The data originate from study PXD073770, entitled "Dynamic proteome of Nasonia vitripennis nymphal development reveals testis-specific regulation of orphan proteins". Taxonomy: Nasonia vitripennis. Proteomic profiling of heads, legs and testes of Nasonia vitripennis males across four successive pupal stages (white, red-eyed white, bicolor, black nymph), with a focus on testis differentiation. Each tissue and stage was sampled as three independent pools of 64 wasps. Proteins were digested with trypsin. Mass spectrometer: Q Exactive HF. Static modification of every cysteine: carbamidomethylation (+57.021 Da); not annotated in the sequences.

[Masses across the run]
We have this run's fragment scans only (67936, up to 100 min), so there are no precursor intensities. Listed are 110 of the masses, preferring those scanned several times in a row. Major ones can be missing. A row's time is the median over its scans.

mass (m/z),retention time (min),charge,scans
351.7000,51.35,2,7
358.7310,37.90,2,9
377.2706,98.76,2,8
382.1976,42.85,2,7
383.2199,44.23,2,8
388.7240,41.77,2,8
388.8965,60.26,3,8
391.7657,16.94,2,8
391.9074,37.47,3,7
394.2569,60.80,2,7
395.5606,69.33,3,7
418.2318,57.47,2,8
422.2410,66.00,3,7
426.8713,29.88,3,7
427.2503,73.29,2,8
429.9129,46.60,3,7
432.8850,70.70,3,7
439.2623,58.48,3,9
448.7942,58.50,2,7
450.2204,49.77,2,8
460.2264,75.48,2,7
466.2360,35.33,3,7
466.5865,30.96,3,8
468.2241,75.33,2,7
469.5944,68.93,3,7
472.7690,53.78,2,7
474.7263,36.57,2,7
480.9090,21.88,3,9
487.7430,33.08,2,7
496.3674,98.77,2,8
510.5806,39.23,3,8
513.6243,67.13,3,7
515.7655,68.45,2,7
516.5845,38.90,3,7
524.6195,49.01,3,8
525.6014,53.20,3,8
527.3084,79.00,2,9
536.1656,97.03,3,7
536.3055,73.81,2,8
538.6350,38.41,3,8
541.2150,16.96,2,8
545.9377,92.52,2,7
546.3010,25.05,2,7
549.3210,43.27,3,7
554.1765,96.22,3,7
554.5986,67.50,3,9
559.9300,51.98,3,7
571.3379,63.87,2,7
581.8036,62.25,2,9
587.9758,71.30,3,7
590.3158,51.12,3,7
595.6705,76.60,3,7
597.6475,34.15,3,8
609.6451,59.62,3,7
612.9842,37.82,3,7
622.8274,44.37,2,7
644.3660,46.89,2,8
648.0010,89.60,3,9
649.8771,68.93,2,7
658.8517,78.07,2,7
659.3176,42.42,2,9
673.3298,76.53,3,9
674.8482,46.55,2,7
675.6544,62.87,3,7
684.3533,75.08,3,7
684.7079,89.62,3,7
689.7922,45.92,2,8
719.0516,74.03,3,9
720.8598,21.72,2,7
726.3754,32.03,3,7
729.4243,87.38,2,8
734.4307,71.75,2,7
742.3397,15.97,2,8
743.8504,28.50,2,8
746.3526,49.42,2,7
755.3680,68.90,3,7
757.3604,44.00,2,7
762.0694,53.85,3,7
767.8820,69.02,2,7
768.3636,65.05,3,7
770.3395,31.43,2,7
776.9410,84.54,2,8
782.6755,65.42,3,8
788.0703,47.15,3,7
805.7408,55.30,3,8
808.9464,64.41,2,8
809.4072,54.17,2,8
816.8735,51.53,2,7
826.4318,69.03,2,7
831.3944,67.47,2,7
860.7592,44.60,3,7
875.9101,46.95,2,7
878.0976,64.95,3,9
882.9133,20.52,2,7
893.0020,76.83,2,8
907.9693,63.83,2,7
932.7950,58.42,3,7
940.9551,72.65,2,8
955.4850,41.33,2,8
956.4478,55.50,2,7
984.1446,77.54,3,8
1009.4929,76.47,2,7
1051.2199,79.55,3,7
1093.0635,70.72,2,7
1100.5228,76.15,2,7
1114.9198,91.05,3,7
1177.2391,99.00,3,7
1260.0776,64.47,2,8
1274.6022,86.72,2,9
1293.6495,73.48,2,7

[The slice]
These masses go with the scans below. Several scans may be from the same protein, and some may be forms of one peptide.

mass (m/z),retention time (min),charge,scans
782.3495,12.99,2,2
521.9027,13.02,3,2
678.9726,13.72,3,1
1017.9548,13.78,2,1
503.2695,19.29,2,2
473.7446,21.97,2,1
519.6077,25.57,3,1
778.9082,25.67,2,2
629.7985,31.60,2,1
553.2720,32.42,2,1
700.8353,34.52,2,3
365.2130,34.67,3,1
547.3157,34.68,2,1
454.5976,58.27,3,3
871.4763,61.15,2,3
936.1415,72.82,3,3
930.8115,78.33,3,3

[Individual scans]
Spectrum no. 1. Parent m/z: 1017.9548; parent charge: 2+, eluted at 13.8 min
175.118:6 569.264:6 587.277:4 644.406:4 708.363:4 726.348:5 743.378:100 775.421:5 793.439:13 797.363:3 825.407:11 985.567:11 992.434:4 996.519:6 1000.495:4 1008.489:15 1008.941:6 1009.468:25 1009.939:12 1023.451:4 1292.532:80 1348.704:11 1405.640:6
Peak annotations:
y1	175.118
y6	743.378
b8	992.434
b11	1292.532
y6-NH3	726.348
prec-H2O++	1008.941
internal PRGEE	569.264
Sequence: SPEEFHHQQGDPRGEER
Reliability: low, 60%

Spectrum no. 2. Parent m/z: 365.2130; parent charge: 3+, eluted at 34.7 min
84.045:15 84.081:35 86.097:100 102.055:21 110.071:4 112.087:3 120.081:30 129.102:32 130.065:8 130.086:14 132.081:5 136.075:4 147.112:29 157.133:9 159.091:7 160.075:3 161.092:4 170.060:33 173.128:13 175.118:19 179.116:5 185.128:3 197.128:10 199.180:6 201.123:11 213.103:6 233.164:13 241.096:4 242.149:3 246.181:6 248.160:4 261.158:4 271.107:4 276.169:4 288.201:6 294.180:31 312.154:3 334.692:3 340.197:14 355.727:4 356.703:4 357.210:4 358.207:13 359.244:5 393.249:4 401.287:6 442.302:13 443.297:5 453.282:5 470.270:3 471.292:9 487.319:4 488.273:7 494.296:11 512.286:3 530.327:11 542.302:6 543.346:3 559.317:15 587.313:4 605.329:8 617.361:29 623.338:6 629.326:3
Peak annotations:
y1	147.112
y2	294.180
y3	393.249
y3++	197.128
y4	494.296
y5	623.338
b4	358.207
b5	471.292
y1-H2O	129.102
y1-NH3	130.086
y2-H2O	276.169
y5-H2O	605.329
b3-H2O++	120.081
b4-H2O	340.197
b5-H2O	453.282
a5	443.297
Imm-E-H2O	84.045
Imm-K-NH3	84.081
Imm-L/I	86.097
Imm-E	102.055
Sequence: KAGTLETVFK
Reliability: high, 99%

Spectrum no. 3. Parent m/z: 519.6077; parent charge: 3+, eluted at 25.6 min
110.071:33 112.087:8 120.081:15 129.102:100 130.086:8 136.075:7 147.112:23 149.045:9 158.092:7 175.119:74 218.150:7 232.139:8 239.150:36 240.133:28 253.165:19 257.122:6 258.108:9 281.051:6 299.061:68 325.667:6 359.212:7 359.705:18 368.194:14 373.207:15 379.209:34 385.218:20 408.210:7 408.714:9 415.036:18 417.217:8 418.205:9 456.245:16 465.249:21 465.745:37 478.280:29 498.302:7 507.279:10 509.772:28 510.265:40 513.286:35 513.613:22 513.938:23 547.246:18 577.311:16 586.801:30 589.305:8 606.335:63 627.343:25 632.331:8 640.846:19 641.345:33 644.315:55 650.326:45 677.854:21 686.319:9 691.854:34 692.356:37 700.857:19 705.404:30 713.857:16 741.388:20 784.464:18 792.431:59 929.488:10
Peak annotations:
y1	175.119
y3	418.205
y4	547.246
y6++	408.714
y7++	465.745
y9++	586.801
y10++	644.315
b3	385.218
b4	498.302
b5	627.343
b6	741.388
b11++	691.854
y1-NH3	158.092
y5-NH3	686.319
y11-NH3++	713.857
b2-NH3	253.165
b3-NH3	368.194
prec-NH3+++	513.938
Imm-R-NH3	112.087
b11++ 13C	692.356
Sequence: IRDLENLRENER
Reliability: high, 99%
Probable co-eluting peptide: QKQQIHSVQVFGR, charge 3, m/z 518.96; its peaks: y2 232.139, y3 379.209, y4 478.280, y5 606.335, y6 705.404, y7 792.431, y8 929.488

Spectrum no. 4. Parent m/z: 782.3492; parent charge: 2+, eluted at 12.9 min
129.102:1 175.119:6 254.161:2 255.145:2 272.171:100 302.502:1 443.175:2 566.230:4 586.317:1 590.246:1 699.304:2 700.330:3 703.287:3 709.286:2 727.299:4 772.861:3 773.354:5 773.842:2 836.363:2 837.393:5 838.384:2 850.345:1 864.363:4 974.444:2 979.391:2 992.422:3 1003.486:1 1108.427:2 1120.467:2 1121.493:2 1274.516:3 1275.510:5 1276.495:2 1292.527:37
Peak annotations:
y1	175.119
y2	272.171
y6	700.330
y7	837.393
y8	974.444
b4	443.175
b5	590.246
b6	727.299
b7	864.363
b8	992.422
b9	1120.467
b11	1292.527
y2-H2O	254.161
y2-NH3	255.145
b6-H2O	709.286
b11-H2O	1274.516
b11-NH3	1275.510
a6	699.304
a7	836.363
prec-H2O++	773.354
prec-NH3++	773.842
Sequence: SPEEFHHQQGDPR
Reliability: high, 99%

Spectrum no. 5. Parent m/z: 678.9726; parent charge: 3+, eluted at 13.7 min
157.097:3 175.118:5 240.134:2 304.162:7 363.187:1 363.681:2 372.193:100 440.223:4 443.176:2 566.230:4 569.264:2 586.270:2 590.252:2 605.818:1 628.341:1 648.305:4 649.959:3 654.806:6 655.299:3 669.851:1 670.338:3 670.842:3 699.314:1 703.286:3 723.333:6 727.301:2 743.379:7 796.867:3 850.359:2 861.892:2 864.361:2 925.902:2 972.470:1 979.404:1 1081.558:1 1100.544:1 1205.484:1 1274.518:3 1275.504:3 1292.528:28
Relative to scan 4, this peptide measures about 471.21 Da heavier. Shared peaks include scan 4's b4, b6, b7, b11 and y1. Shifted by that mass: scan 4's y2 to 743.379 (y6 here).
Peak annotations:
y1	175.118
y2	304.162
y6	743.379
y6++	372.193
y10++	586.270
y11++	654.806
y12++	723.333
y13++	796.867
y15++	925.902
y16+++	649.959
b4	443.176
b6	727.301
b7	864.361
b11	1292.528
y6-H2O++	363.187
y6-NH3++	363.681
b11-H2O	1274.518
b11-NH3	1275.504
a2	157.097
internal PRGE	440.223
internal PRGEE	569.264
Sequence: SPEEFHHQQGDPRGEER
Reliability: high, 99%

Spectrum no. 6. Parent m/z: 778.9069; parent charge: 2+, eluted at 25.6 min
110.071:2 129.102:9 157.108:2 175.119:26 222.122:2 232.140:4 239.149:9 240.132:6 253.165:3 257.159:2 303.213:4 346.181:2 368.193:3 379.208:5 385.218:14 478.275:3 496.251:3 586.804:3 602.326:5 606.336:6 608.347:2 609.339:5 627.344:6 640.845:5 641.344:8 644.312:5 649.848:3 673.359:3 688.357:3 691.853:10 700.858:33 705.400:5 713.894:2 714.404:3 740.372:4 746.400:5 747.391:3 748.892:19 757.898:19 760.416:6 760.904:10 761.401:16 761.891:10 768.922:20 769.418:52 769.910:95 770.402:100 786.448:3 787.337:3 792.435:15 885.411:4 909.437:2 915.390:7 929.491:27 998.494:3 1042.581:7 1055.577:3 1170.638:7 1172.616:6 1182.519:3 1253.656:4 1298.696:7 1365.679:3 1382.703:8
Same neutral mass as scan 3, in a different charge state and at about the same time. Shared peaks include that scan's b3, b5, b11++, y1, y9++ and y10++.
Peak annotations:
y1	175.119
y9++	586.804
y10++	644.312
b3	385.218
b5	627.344
b10	1253.656
b11	1382.703
b11++	691.853
y1-H2O	157.108
b2-NH3	253.165
b3-NH3	368.193
b5-H2O	609.339
b11-NH3	1365.679
prec-H2O++	769.910
prec-NH3++	770.402
Sequence: IRDLENLRENER
Reliability: fairly high, 90%
Probable co-eluting peptide: QKQQIHSVQVFGR, charge 2, m/z 777.93; its peaks: y2 232.140, b2 257.159, y3 379.208, y4 478.275, y5 606.336, y6 705.400, y7 792.435, y8 929.491, y9 1042.581, y10 1170.638, y11 1298.696

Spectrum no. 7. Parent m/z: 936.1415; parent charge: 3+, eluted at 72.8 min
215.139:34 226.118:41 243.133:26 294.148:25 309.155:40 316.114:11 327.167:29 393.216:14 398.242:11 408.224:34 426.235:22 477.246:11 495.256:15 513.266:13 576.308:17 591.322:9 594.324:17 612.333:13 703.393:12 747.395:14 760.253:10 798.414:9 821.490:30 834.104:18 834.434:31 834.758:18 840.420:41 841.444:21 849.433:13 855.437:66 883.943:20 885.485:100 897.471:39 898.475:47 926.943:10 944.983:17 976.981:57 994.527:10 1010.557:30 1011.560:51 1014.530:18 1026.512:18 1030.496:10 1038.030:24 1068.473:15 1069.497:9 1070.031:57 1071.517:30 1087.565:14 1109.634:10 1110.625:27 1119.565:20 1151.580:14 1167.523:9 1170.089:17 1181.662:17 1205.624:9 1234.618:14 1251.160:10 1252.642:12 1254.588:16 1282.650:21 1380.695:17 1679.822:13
Peak annotations:
y2	294.148
y3	393.216
y8	885.485
y9	1014.530
y10	1151.580
y11	1252.642
y13	1380.695
y14++	747.395
y16	1679.822
y16++	840.420
y17++	883.943
y18++	976.981
y19++	1026.512
y20++	1070.031
y21++	1119.565
y22++	1170.089
y23++	1205.624
y25++	1282.650
y25+++	855.437
b2	243.133
y8-CH4SO	821.490
y11-H2O	1234.618
y18-CH4SO++	944.983
y20-CH4SO++	1038.030
y21-CH4SO++	1087.565
a2	215.139
internal PGA	226.118
internal PGAT	327.167
internal ANIV	398.242
internal PGATV	426.235
internal PGATVS	513.266
Sequence: LEPGATVSVWSADIGATHEPPANIVM[Oxidation]K
Reliability: high, 99%

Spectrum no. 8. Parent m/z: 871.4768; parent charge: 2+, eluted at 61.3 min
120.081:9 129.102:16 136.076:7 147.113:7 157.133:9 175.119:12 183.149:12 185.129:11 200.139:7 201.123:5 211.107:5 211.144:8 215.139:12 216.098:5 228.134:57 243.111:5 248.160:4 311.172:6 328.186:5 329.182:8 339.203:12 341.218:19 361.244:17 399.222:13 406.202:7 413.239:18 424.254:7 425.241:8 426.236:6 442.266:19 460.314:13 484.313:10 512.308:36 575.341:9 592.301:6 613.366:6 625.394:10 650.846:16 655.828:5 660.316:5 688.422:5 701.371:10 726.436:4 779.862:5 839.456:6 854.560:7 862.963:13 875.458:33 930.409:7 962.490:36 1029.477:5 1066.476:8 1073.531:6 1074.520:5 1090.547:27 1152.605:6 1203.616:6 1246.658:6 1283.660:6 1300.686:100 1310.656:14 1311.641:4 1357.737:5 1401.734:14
Peak annotations:
y1	175.119
y4	406.202
y6	592.301
y9	875.458
y10	962.490
y11	1090.547
y13	1300.686
y13++	650.846
y14	1401.734
y14++	701.371
b2	228.134
b3	341.218
b4	442.266
y11-NH3	1073.531
y13-NH3	1283.660
b2-NH3	211.107
b4-H2O	424.254
b4-NH3	425.241
a2	200.139
prec-NH3++	862.963
internal PI-CO	183.149
internal PI	211.144
internal IT	215.139
internal QS	216.098
internal NIT-H2O	311.172
internal NIT	329.182
internal PIQ	339.203
internal NITP	426.236
Sequence: LNITPIQSPSVSVSGSR
Reliability: high, 99%

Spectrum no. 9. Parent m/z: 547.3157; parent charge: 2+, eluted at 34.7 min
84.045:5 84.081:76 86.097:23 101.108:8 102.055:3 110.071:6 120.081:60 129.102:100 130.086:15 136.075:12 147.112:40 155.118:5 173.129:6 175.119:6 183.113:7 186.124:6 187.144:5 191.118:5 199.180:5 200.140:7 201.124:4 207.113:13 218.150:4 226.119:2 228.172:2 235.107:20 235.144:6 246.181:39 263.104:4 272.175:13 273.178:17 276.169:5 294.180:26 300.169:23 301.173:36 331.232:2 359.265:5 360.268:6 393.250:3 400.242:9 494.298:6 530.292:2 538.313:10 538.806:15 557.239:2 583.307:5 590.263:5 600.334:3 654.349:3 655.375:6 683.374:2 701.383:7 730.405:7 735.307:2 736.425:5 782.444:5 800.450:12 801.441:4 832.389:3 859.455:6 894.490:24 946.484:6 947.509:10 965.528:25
The same neutral mass as scan 2, in a different charge state and at about the same time. Recurring here: scan 2's y1, y2, y3 and y4.
Peak annotations:
y1	147.112
y2	294.180
y3	393.250
y4	494.298
y6	736.425
y8	894.490
y9	965.528
b2	200.140
b6	600.334
b7	701.383
b8	800.450
b9	947.509
y1-H2O	129.102
y1-NH3	130.086
y2-H2O	276.169
b2-NH3	183.113
b6-NH3	583.307
b7-H2O	683.374
b8-H2O	782.444
a1	101.108
prec-H2O++	538.313
prec-NH3++	538.806
Imm-E-H2O	84.045
Imm-K-NH3	84.081
Imm-L/I	86.097
Imm-E	102.055
Imm-F	120.081
Sequence: KAGTLETVFK
Reliability: high, 99%

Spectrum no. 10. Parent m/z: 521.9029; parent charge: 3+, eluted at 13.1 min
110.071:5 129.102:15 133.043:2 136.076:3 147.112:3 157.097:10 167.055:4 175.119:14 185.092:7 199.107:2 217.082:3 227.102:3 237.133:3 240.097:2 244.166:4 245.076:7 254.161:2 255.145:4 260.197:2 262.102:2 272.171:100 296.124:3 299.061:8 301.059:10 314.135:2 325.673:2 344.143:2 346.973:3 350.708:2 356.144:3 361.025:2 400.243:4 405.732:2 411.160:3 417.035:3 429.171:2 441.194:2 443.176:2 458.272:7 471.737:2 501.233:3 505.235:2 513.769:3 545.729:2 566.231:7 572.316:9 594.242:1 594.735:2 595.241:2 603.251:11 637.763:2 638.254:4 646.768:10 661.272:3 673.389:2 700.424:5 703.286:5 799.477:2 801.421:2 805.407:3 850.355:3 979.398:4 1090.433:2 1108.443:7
The same neutral mass as scan 4, at another charge and at about the same time. Recurring here: that scan's b4, y1 and y2.
Peak annotations:
y1	175.119
y2	272.171
b2	185.092
b3	314.135
b4	443.176
b11++	646.768
y2-H2O	254.161
y2-NH3	255.145
b3-H2O	296.124
b11-H2O++	637.763
b11-NH3++	638.254
a2	157.097
internal PE-CO	199.107
internal PE	227.102
internal PEE	356.144
internal QQGD	429.171
Imm-H	110.071
Sequence: SPEEFHHQQGDPR
Reliability: fairly high, 90%
Probable co-eluting peptide: DEVKNPSVR, charge 2, m/z 522.28; its peaks: b2 245.076, b3 344.143, y4 458.272, y5 572.316, y7 799.477

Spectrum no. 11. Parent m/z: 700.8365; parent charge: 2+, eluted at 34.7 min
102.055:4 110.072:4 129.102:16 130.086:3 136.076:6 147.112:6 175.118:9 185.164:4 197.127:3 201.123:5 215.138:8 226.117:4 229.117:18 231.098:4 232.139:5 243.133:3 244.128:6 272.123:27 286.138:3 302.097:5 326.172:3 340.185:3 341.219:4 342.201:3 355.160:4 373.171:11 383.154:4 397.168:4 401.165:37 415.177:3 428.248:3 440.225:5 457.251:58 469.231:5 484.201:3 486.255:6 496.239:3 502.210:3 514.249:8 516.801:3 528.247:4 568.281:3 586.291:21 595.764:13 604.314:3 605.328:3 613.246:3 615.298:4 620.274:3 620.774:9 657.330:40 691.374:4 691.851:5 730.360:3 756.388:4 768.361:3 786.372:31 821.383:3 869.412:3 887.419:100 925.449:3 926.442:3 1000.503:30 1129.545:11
Peak annotations:
y1	175.118
y2	232.139
y4	457.251
y5	586.291
y6	657.330
y7	786.372
y8	887.419
y9	1000.503
y10	1129.545
b3	272.123
b4	401.165
b5	514.249
b6	615.298
y4-NH3	440.225
y5-H2O	568.281
y7-H2O	768.361
y8-H2O	869.412
b4-H2O	383.154
b5-H2O	496.239
a3	244.128
a4	373.171
a5	486.255
internal IT-H2O	197.127
internal VE-CO	201.123
internal IT	215.138
internal PQ	226.117
internal VE	229.117
internal TE	231.098
internal EI	243.133
internal VEI	342.201
internal EPQ	355.160
Imm-E	102.055
Sequence: GDVEITEAEPQGR
Reliability: high, 99%

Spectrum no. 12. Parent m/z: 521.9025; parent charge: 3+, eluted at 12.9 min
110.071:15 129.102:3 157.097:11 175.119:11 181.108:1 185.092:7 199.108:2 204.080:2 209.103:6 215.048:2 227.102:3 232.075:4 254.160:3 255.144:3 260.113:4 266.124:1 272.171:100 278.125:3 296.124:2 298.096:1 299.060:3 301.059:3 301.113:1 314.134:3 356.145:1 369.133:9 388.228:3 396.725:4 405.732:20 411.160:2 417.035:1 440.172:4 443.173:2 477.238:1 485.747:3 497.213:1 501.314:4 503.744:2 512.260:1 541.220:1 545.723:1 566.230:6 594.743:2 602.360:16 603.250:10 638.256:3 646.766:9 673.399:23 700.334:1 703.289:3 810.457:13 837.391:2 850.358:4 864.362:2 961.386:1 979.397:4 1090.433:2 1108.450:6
Same precursor as scan 10 and at about the same time. Recurring here: scan 10's b2, b3, b4, b11++, y1 and y2.
Peak annotations:
y1	175.119
y2	272.171
y6	700.334
y7	837.391
b2	185.092
b3	314.134
b4	443.173
b7	864.362
b11++	646.766
y2-H2O	254.160
y2-NH3	255.144
b3-H2O	296.124
b11-NH3++	638.256
a2	157.097
internal PE-CO	199.108
internal PE	227.102
internal HQ	266.124
internal QGD	301.113
internal PEE	356.145
Imm-H	110.071
Sequence: SPEEFHHQQGDPR
Reliability: high, 99%

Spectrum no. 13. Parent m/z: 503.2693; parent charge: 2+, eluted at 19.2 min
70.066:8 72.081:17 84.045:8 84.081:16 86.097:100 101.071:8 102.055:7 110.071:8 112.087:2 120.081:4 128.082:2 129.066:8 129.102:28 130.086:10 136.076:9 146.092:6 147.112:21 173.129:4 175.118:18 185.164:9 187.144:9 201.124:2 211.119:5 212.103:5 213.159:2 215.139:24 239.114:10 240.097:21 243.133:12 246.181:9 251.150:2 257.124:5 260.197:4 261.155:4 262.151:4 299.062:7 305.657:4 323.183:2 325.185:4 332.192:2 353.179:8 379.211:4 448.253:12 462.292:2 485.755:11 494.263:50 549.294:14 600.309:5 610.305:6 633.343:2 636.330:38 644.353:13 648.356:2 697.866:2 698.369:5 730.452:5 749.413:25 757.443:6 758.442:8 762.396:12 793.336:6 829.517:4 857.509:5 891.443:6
Peak annotations:
y1	175.118
y2	262.151
y4	448.253
y5	549.294
y6	636.330
y7	749.413
b2	257.124
b2-H2O	239.114
b2-NH3	240.097
b3-NH3	353.179
a1	101.071
prec-H2O++	494.263
internal LS-CO	173.129
internal LS	201.124
Imm-V	72.081
Imm-Q-NH3	84.045
Imm-L/I	86.097
Imm-R-NH3	112.087
Sequence: QQLSTSVSR
Reliability: high, 99%

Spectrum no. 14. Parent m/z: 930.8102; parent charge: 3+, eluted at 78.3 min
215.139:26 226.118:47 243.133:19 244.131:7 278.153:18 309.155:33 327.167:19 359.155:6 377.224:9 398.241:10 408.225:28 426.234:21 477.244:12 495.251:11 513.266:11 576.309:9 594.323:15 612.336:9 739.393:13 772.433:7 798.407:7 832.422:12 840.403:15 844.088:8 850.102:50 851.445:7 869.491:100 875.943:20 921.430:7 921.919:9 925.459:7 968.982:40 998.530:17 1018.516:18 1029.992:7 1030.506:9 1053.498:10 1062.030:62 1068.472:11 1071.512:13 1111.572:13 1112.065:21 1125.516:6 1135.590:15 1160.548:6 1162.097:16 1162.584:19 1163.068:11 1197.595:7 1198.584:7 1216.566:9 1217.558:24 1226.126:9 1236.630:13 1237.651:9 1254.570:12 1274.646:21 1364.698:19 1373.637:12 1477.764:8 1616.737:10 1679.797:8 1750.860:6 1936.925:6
Against scan 7, this peptide measures about 15.99 Da lighter. Shared peaks include scan 7's b2. Shifted by that mass: scan 7's y2 to 278.153, y3 to 377.224, y8 to 869.491, y9 to 998.530, y10 to 1135.590.
Peak annotations:
y2	278.153
y3	377.224
y7	772.433
y8	869.491
y9	998.530
y10	1135.590
y11	1236.630
y13	1364.698
y14	1477.764
y14++	739.393
y16++	832.422
y17	1750.860
y17++	875.943
y18++	968.982
y19++	1018.516
y20++	1062.030
y21++	1111.572
y22++	1162.097
y23++	1197.595
y24++	1226.126
y25++	1274.646
y25+++	850.102
b2	243.133
b24-H2O++	1198.584
a2	215.139
internal PGA	226.118
internal PGAT	327.167
internal ANIV	398.241
internal PGATV	426.234
internal PGATVS	513.266
y21++ 13C	1112.065
Sequence: LEPGATVSVWSADIGATHEPPANIVMK
Reliability: high, 99%

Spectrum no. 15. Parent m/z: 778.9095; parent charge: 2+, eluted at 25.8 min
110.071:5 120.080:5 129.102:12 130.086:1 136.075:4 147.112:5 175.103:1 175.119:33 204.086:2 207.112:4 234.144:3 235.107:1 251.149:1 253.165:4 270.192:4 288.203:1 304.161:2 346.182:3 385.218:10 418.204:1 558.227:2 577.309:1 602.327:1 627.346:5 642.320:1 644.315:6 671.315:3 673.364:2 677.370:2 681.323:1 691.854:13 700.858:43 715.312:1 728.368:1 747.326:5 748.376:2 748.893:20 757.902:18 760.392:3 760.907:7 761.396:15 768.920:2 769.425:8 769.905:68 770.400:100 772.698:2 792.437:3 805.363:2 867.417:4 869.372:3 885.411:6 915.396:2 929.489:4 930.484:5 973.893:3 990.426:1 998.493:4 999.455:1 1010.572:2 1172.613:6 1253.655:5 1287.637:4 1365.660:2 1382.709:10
The same neutral mass as scan 3, in a different charge state and at about the same time. Recurring here: scan 3's b3, b5, b11++, y1, y3 and y10++.
Peak annotations:
y1	175.119
y2	304.161
y3	418.204
y7	930.484
y9	1172.613
y10	1287.637
y10++	644.315
b2	270.192
b3	385.218
b5	627.346
b8	1010.572
b10	1253.655
b11	1382.709
b11++	691.854
b2-NH3	253.165
b11-NH3	1365.660
prec-H2O++	769.905
prec-NH3++	770.400
Sequence: IRDLENLRENER
Reliability: high, 99%
Probable co-eluting peptide: ASDFHLHTSVDNGR, charge 2, m/z 778.37; its peaks: y3 346.182, b5 558.227, b6 671.315, y8 885.411

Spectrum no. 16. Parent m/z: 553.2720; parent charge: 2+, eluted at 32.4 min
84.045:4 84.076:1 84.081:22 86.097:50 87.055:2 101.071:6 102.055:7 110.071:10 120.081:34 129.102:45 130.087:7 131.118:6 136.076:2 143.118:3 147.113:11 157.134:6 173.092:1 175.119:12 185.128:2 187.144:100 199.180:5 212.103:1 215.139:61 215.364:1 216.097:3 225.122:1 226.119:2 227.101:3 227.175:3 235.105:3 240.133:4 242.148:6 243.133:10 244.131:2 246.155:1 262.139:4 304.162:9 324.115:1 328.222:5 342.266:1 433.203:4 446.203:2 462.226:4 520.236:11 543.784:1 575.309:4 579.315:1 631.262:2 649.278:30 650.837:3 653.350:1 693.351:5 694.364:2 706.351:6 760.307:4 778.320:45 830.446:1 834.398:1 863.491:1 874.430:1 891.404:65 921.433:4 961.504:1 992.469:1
Peak annotations:
y1	175.119
y2	304.162
y3	433.203
y4	520.236
y5	649.278
y6	778.320
y7	891.404
y7++	446.203
b2	215.139
b3	328.222
y5-H2O	631.262
y6-H2O	760.307
a2	187.144
internal LL-CO	199.180
internal LE-H2O	225.122
internal LL	227.175
internal LE	243.133
Imm-E-H2O	84.045
Imm-L/I	86.097
Imm-E	102.055
Sequence: TLLEESEER
Reliability: high, 99%

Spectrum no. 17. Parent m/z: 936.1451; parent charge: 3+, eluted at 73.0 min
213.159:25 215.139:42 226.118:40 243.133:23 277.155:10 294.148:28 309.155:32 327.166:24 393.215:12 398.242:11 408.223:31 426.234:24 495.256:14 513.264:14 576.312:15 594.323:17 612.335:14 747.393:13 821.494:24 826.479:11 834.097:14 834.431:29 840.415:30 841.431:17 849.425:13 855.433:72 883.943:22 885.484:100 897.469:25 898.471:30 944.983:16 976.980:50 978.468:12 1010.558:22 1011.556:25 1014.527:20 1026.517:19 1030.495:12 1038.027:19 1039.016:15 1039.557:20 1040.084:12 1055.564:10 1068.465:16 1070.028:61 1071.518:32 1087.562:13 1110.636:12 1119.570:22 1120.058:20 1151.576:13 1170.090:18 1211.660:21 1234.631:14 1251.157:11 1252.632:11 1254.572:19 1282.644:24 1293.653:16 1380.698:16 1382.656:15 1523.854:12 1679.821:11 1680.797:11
The same precursor as scan 7 and at about the same time. The peaks in common include scan 7's y17++, y18++, y19++, y20++, y21++, y22++, y25++ and y25+++.
Peak annotations:
y2	294.148
y3	393.215
y8	885.484
y9	1014.527
y10	1151.576
y11	1252.632
y13	1380.698
y14++	747.393
y16	1679.821
y16++	840.415
y17++	883.943
y18++	976.980
y19++	1026.517
y20++	1070.028
y21++	1119.570
y22++	1170.090
y25++	1282.644
y25+++	855.433
b2	243.133
y11-H2O	1234.631
y18-CH4SO++	944.983
y20-CH4SO++	1038.027
y21-CH4SO++	1087.562
a2	215.139
internal PGA	226.118
internal PGAT	327.166
internal ANIV	398.242
internal PGATV	426.234
internal PGATVS	513.264
Sequence: LEPGATVSVWSADIGATHEPPANIVM[Oxidation]K
Reliability: high, 99%

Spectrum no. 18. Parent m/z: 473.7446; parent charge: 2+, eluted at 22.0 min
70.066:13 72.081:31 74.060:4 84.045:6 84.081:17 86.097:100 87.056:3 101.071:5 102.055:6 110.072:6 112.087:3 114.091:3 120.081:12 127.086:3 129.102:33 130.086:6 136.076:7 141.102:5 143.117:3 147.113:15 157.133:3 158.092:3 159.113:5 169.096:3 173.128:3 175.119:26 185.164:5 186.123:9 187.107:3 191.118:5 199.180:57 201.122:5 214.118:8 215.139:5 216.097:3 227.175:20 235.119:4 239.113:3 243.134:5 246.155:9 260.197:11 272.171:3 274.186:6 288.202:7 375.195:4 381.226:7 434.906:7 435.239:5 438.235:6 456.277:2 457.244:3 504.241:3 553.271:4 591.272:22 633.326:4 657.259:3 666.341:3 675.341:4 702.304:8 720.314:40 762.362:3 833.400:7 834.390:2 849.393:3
Peak annotations:
y1	175.119
y2	246.155
y3	375.195
y4	504.241
y5	591.272
y6	720.314
y7	833.400
b2	227.175
y1-NH3	158.092
y6-H2O	702.304
a2	199.180
internal LE-CO	215.139
internal LE	243.134
Imm-E-H2O	84.045
Imm-L/I	86.097
Imm-E	102.055
Imm-R-NH3	112.087
Sequence: LLESEEAR
Reliability: high, 99%

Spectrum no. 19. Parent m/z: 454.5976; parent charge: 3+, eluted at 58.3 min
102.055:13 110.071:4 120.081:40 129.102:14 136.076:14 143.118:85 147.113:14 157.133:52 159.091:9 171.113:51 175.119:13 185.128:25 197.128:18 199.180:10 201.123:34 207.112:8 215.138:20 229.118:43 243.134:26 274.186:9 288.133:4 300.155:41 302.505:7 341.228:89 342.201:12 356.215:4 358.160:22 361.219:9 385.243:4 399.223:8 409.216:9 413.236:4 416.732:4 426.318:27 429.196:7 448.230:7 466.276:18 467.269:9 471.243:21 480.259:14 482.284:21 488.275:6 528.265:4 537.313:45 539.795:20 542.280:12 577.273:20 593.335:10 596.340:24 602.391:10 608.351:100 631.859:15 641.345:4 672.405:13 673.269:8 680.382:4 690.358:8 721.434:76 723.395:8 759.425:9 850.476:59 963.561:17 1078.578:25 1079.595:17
Peak annotations:
y1	147.113
y3	466.276
y4	537.313
y5	608.351
y6	721.434
y6++	361.219
y7	850.476
y8	963.561
y8++	482.284
y9	1078.578
y9++	539.795
y10++	596.340
y11++	631.859
b2	171.113
b4	399.223
b6	641.345
y1-H2O	129.102
y7-H2O++	416.732
a2	143.118
internal AL-CO	157.133
internal AL	185.128
internal LD-CO	201.123
internal LE-CO	215.138
internal LD	229.118
internal LE	243.134
internal ALD	300.155
internal LDL	342.201
internal LEI	356.215
internal DLE	358.160
internal ALDL	413.236
internal LDLE	471.243
Imm-E	102.055
Imm-Y	136.076
Sequence: VALDLEIAAYRK
Reliability: high, 99%

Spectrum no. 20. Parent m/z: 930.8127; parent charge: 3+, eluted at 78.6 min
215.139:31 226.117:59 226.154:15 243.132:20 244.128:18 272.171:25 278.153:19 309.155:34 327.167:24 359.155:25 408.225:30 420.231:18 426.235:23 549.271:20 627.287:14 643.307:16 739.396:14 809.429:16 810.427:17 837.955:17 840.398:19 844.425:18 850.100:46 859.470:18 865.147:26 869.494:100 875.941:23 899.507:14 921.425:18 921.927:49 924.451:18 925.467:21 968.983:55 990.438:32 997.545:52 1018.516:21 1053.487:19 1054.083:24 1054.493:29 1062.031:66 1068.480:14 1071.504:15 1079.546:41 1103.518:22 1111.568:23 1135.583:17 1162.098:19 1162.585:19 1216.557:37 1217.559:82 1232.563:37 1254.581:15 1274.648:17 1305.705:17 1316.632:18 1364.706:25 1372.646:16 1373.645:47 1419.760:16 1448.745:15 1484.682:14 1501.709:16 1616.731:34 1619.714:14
Same precursor as scan 14 and at about the same time. Shared peaks include scan 14's y17++, y18++, y19++, y20++, y21++, y22++, y25++ and y25+++.
Peak annotations:
y2	278.153
y8	869.494
y10	1135.583
y13	1364.706
y14++	739.396
y17++	875.941
y18++	968.983
y19++	1018.516
y20++	1062.031
y21++	1111.568
y22++	1162.098
y25++	1274.648
y25+++	850.100
b2	243.132
a2	215.139
internal PGA	226.117
internal PGAT	327.167
internal PGATV	426.235
Sequence: LEPGATVSVWSADIGATHEPPANIVMK
Reliability: fairly high, 90%
Probable co-eluting peptide: QLCNIEIESFGYTMR, charge 2, m/z 930.93; its peaks: y8 990.438, y9 1103.518, y10 1232.563, y13 1619.714

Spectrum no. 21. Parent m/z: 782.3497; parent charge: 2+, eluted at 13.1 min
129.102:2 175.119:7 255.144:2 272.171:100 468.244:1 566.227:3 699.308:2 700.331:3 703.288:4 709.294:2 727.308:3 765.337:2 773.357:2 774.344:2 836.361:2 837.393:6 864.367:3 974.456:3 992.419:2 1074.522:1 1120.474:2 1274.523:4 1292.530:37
The same neutral mass as scan 12, in a different charge state and at about the same time. Shared peaks include that scan's b7, y1, y2, y6 and y7.
Peak annotations:
y1	175.119
y2	272.171
y6	700.331
y7	837.393
y8	974.456
b6	727.308
b7	864.367
b8	992.419
b9	1120.474
b11	1292.530
y2-NH3	255.144
b6-H2O	709.294
b11-H2O	1274.523
a6	699.308
Sequence: SPEEFHHQQGDPR
Reliability: high, 99%

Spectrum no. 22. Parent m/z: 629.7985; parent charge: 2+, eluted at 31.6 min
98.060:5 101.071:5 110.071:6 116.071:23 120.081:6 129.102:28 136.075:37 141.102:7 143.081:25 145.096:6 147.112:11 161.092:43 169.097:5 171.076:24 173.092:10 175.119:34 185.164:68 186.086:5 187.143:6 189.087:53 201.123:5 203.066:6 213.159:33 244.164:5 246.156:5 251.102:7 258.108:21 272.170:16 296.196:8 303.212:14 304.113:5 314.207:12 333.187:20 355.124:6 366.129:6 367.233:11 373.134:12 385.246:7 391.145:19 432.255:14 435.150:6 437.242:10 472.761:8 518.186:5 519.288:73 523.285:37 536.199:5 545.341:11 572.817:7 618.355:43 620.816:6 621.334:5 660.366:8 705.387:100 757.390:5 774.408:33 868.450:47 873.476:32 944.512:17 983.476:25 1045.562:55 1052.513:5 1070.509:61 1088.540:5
Peak annotations:
y1	175.119
y2	246.156
y3	333.187
y4	432.255
y5	519.288
y6	618.355
y7	705.387
y8	868.450
y9	983.476
y10	1070.509
b2	189.087
b4	391.145
b2-H2O	171.076
b3-H2O	258.108
b4-H2O	373.134
b5-H2O	536.199
a2	161.092
internal SD	203.066
internal YS	251.102
internal TSD	304.113
internal SDY	366.129
Imm-Y	136.075
Sequence: STSDYSVSVSAR
Reliability: high, 99%
Probable co-eluting peptide: LVTAVNDIEKR, charge 2, m/z 629.36; its peaks: b2 213.159, y2 303.212, b3 314.207, b4 385.246, y4 545.341, y5 660.366, y6 774.408, y7 873.476, y8 944.512, y9 1045.562

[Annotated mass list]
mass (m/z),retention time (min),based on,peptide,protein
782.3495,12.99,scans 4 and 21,SPEEFHHQQGDPR,Lamin Dm0 (A0A7M7GAW3)
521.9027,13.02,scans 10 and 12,SPEEFHHQQGDPR,Lamin Dm0 (A0A7M7GAW3)
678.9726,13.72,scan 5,SPEEFHHQQGDPRGEER,Lamin Dm0 (A0A7M7GAW3)
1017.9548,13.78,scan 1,SPEEFHHQQGDPRGEER (uncertain),"Lamin Dm0 (A0A7M7GAW3), if the peptide is right"
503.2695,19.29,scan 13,QQLSTSVSR,Lamin Dm0 (A0A7M7GAW3)
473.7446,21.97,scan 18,LLESEEAR,Lamin Dm0 (A0A7M7GAW3)
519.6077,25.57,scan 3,IRDLENLRENER,Lamin Dm0 (A0A7M7GAW3)
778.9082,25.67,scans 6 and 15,IRDLENLRENER,Lamin Dm0 (A0A7M7GAW3)
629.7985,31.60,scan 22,STSDYSVSVSAR,Lamin Dm0 (A0A7M7GAW3)
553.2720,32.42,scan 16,TLLEESEER,Lamin Dm0 (A0A7M7GAW3)
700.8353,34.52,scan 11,GDVEITEAEPQGR,Lamin Dm0 (A0A7M7GAW3)
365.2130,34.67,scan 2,KAGTLETVFK,Lamin Dm0 (A0A7M7GAW3)
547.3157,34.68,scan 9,KAGTLETVFK,Lamin Dm0 (A0A7M7GAW3)
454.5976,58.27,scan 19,VALDLEIAAYRK,Lamin Dm0 (A0A7M7GAW3)
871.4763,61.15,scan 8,LNITPIQSPSVSVSGSR,Lamin Dm0 (A0A7M7GAW3)
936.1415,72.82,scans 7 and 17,LEPGATVSVWSADIGATHEPPANIVM[Oxidation]K,Lamin Dm0 (A0A7M7GAW3)
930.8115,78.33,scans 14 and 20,LEPGATVSVWSADIGATHEPPANIVMK,Lamin Dm0 (A0A7M7GAW3)

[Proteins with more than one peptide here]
- Scans 2, 3, 4, 5, 6, 7, 8, 9, 10, 11, 12, 13, 14, 15, 16, 17, 18, 19, 20, 21 and 22: 12 peptides of Lamin Dm0 (100122279, A0A7M7GAW3). These scans cover residues 340-351, 387-423, 440-473, 495-504, 511-537, 567-575 and 583-599 of its 603 residues. Scan 1 may belong here too.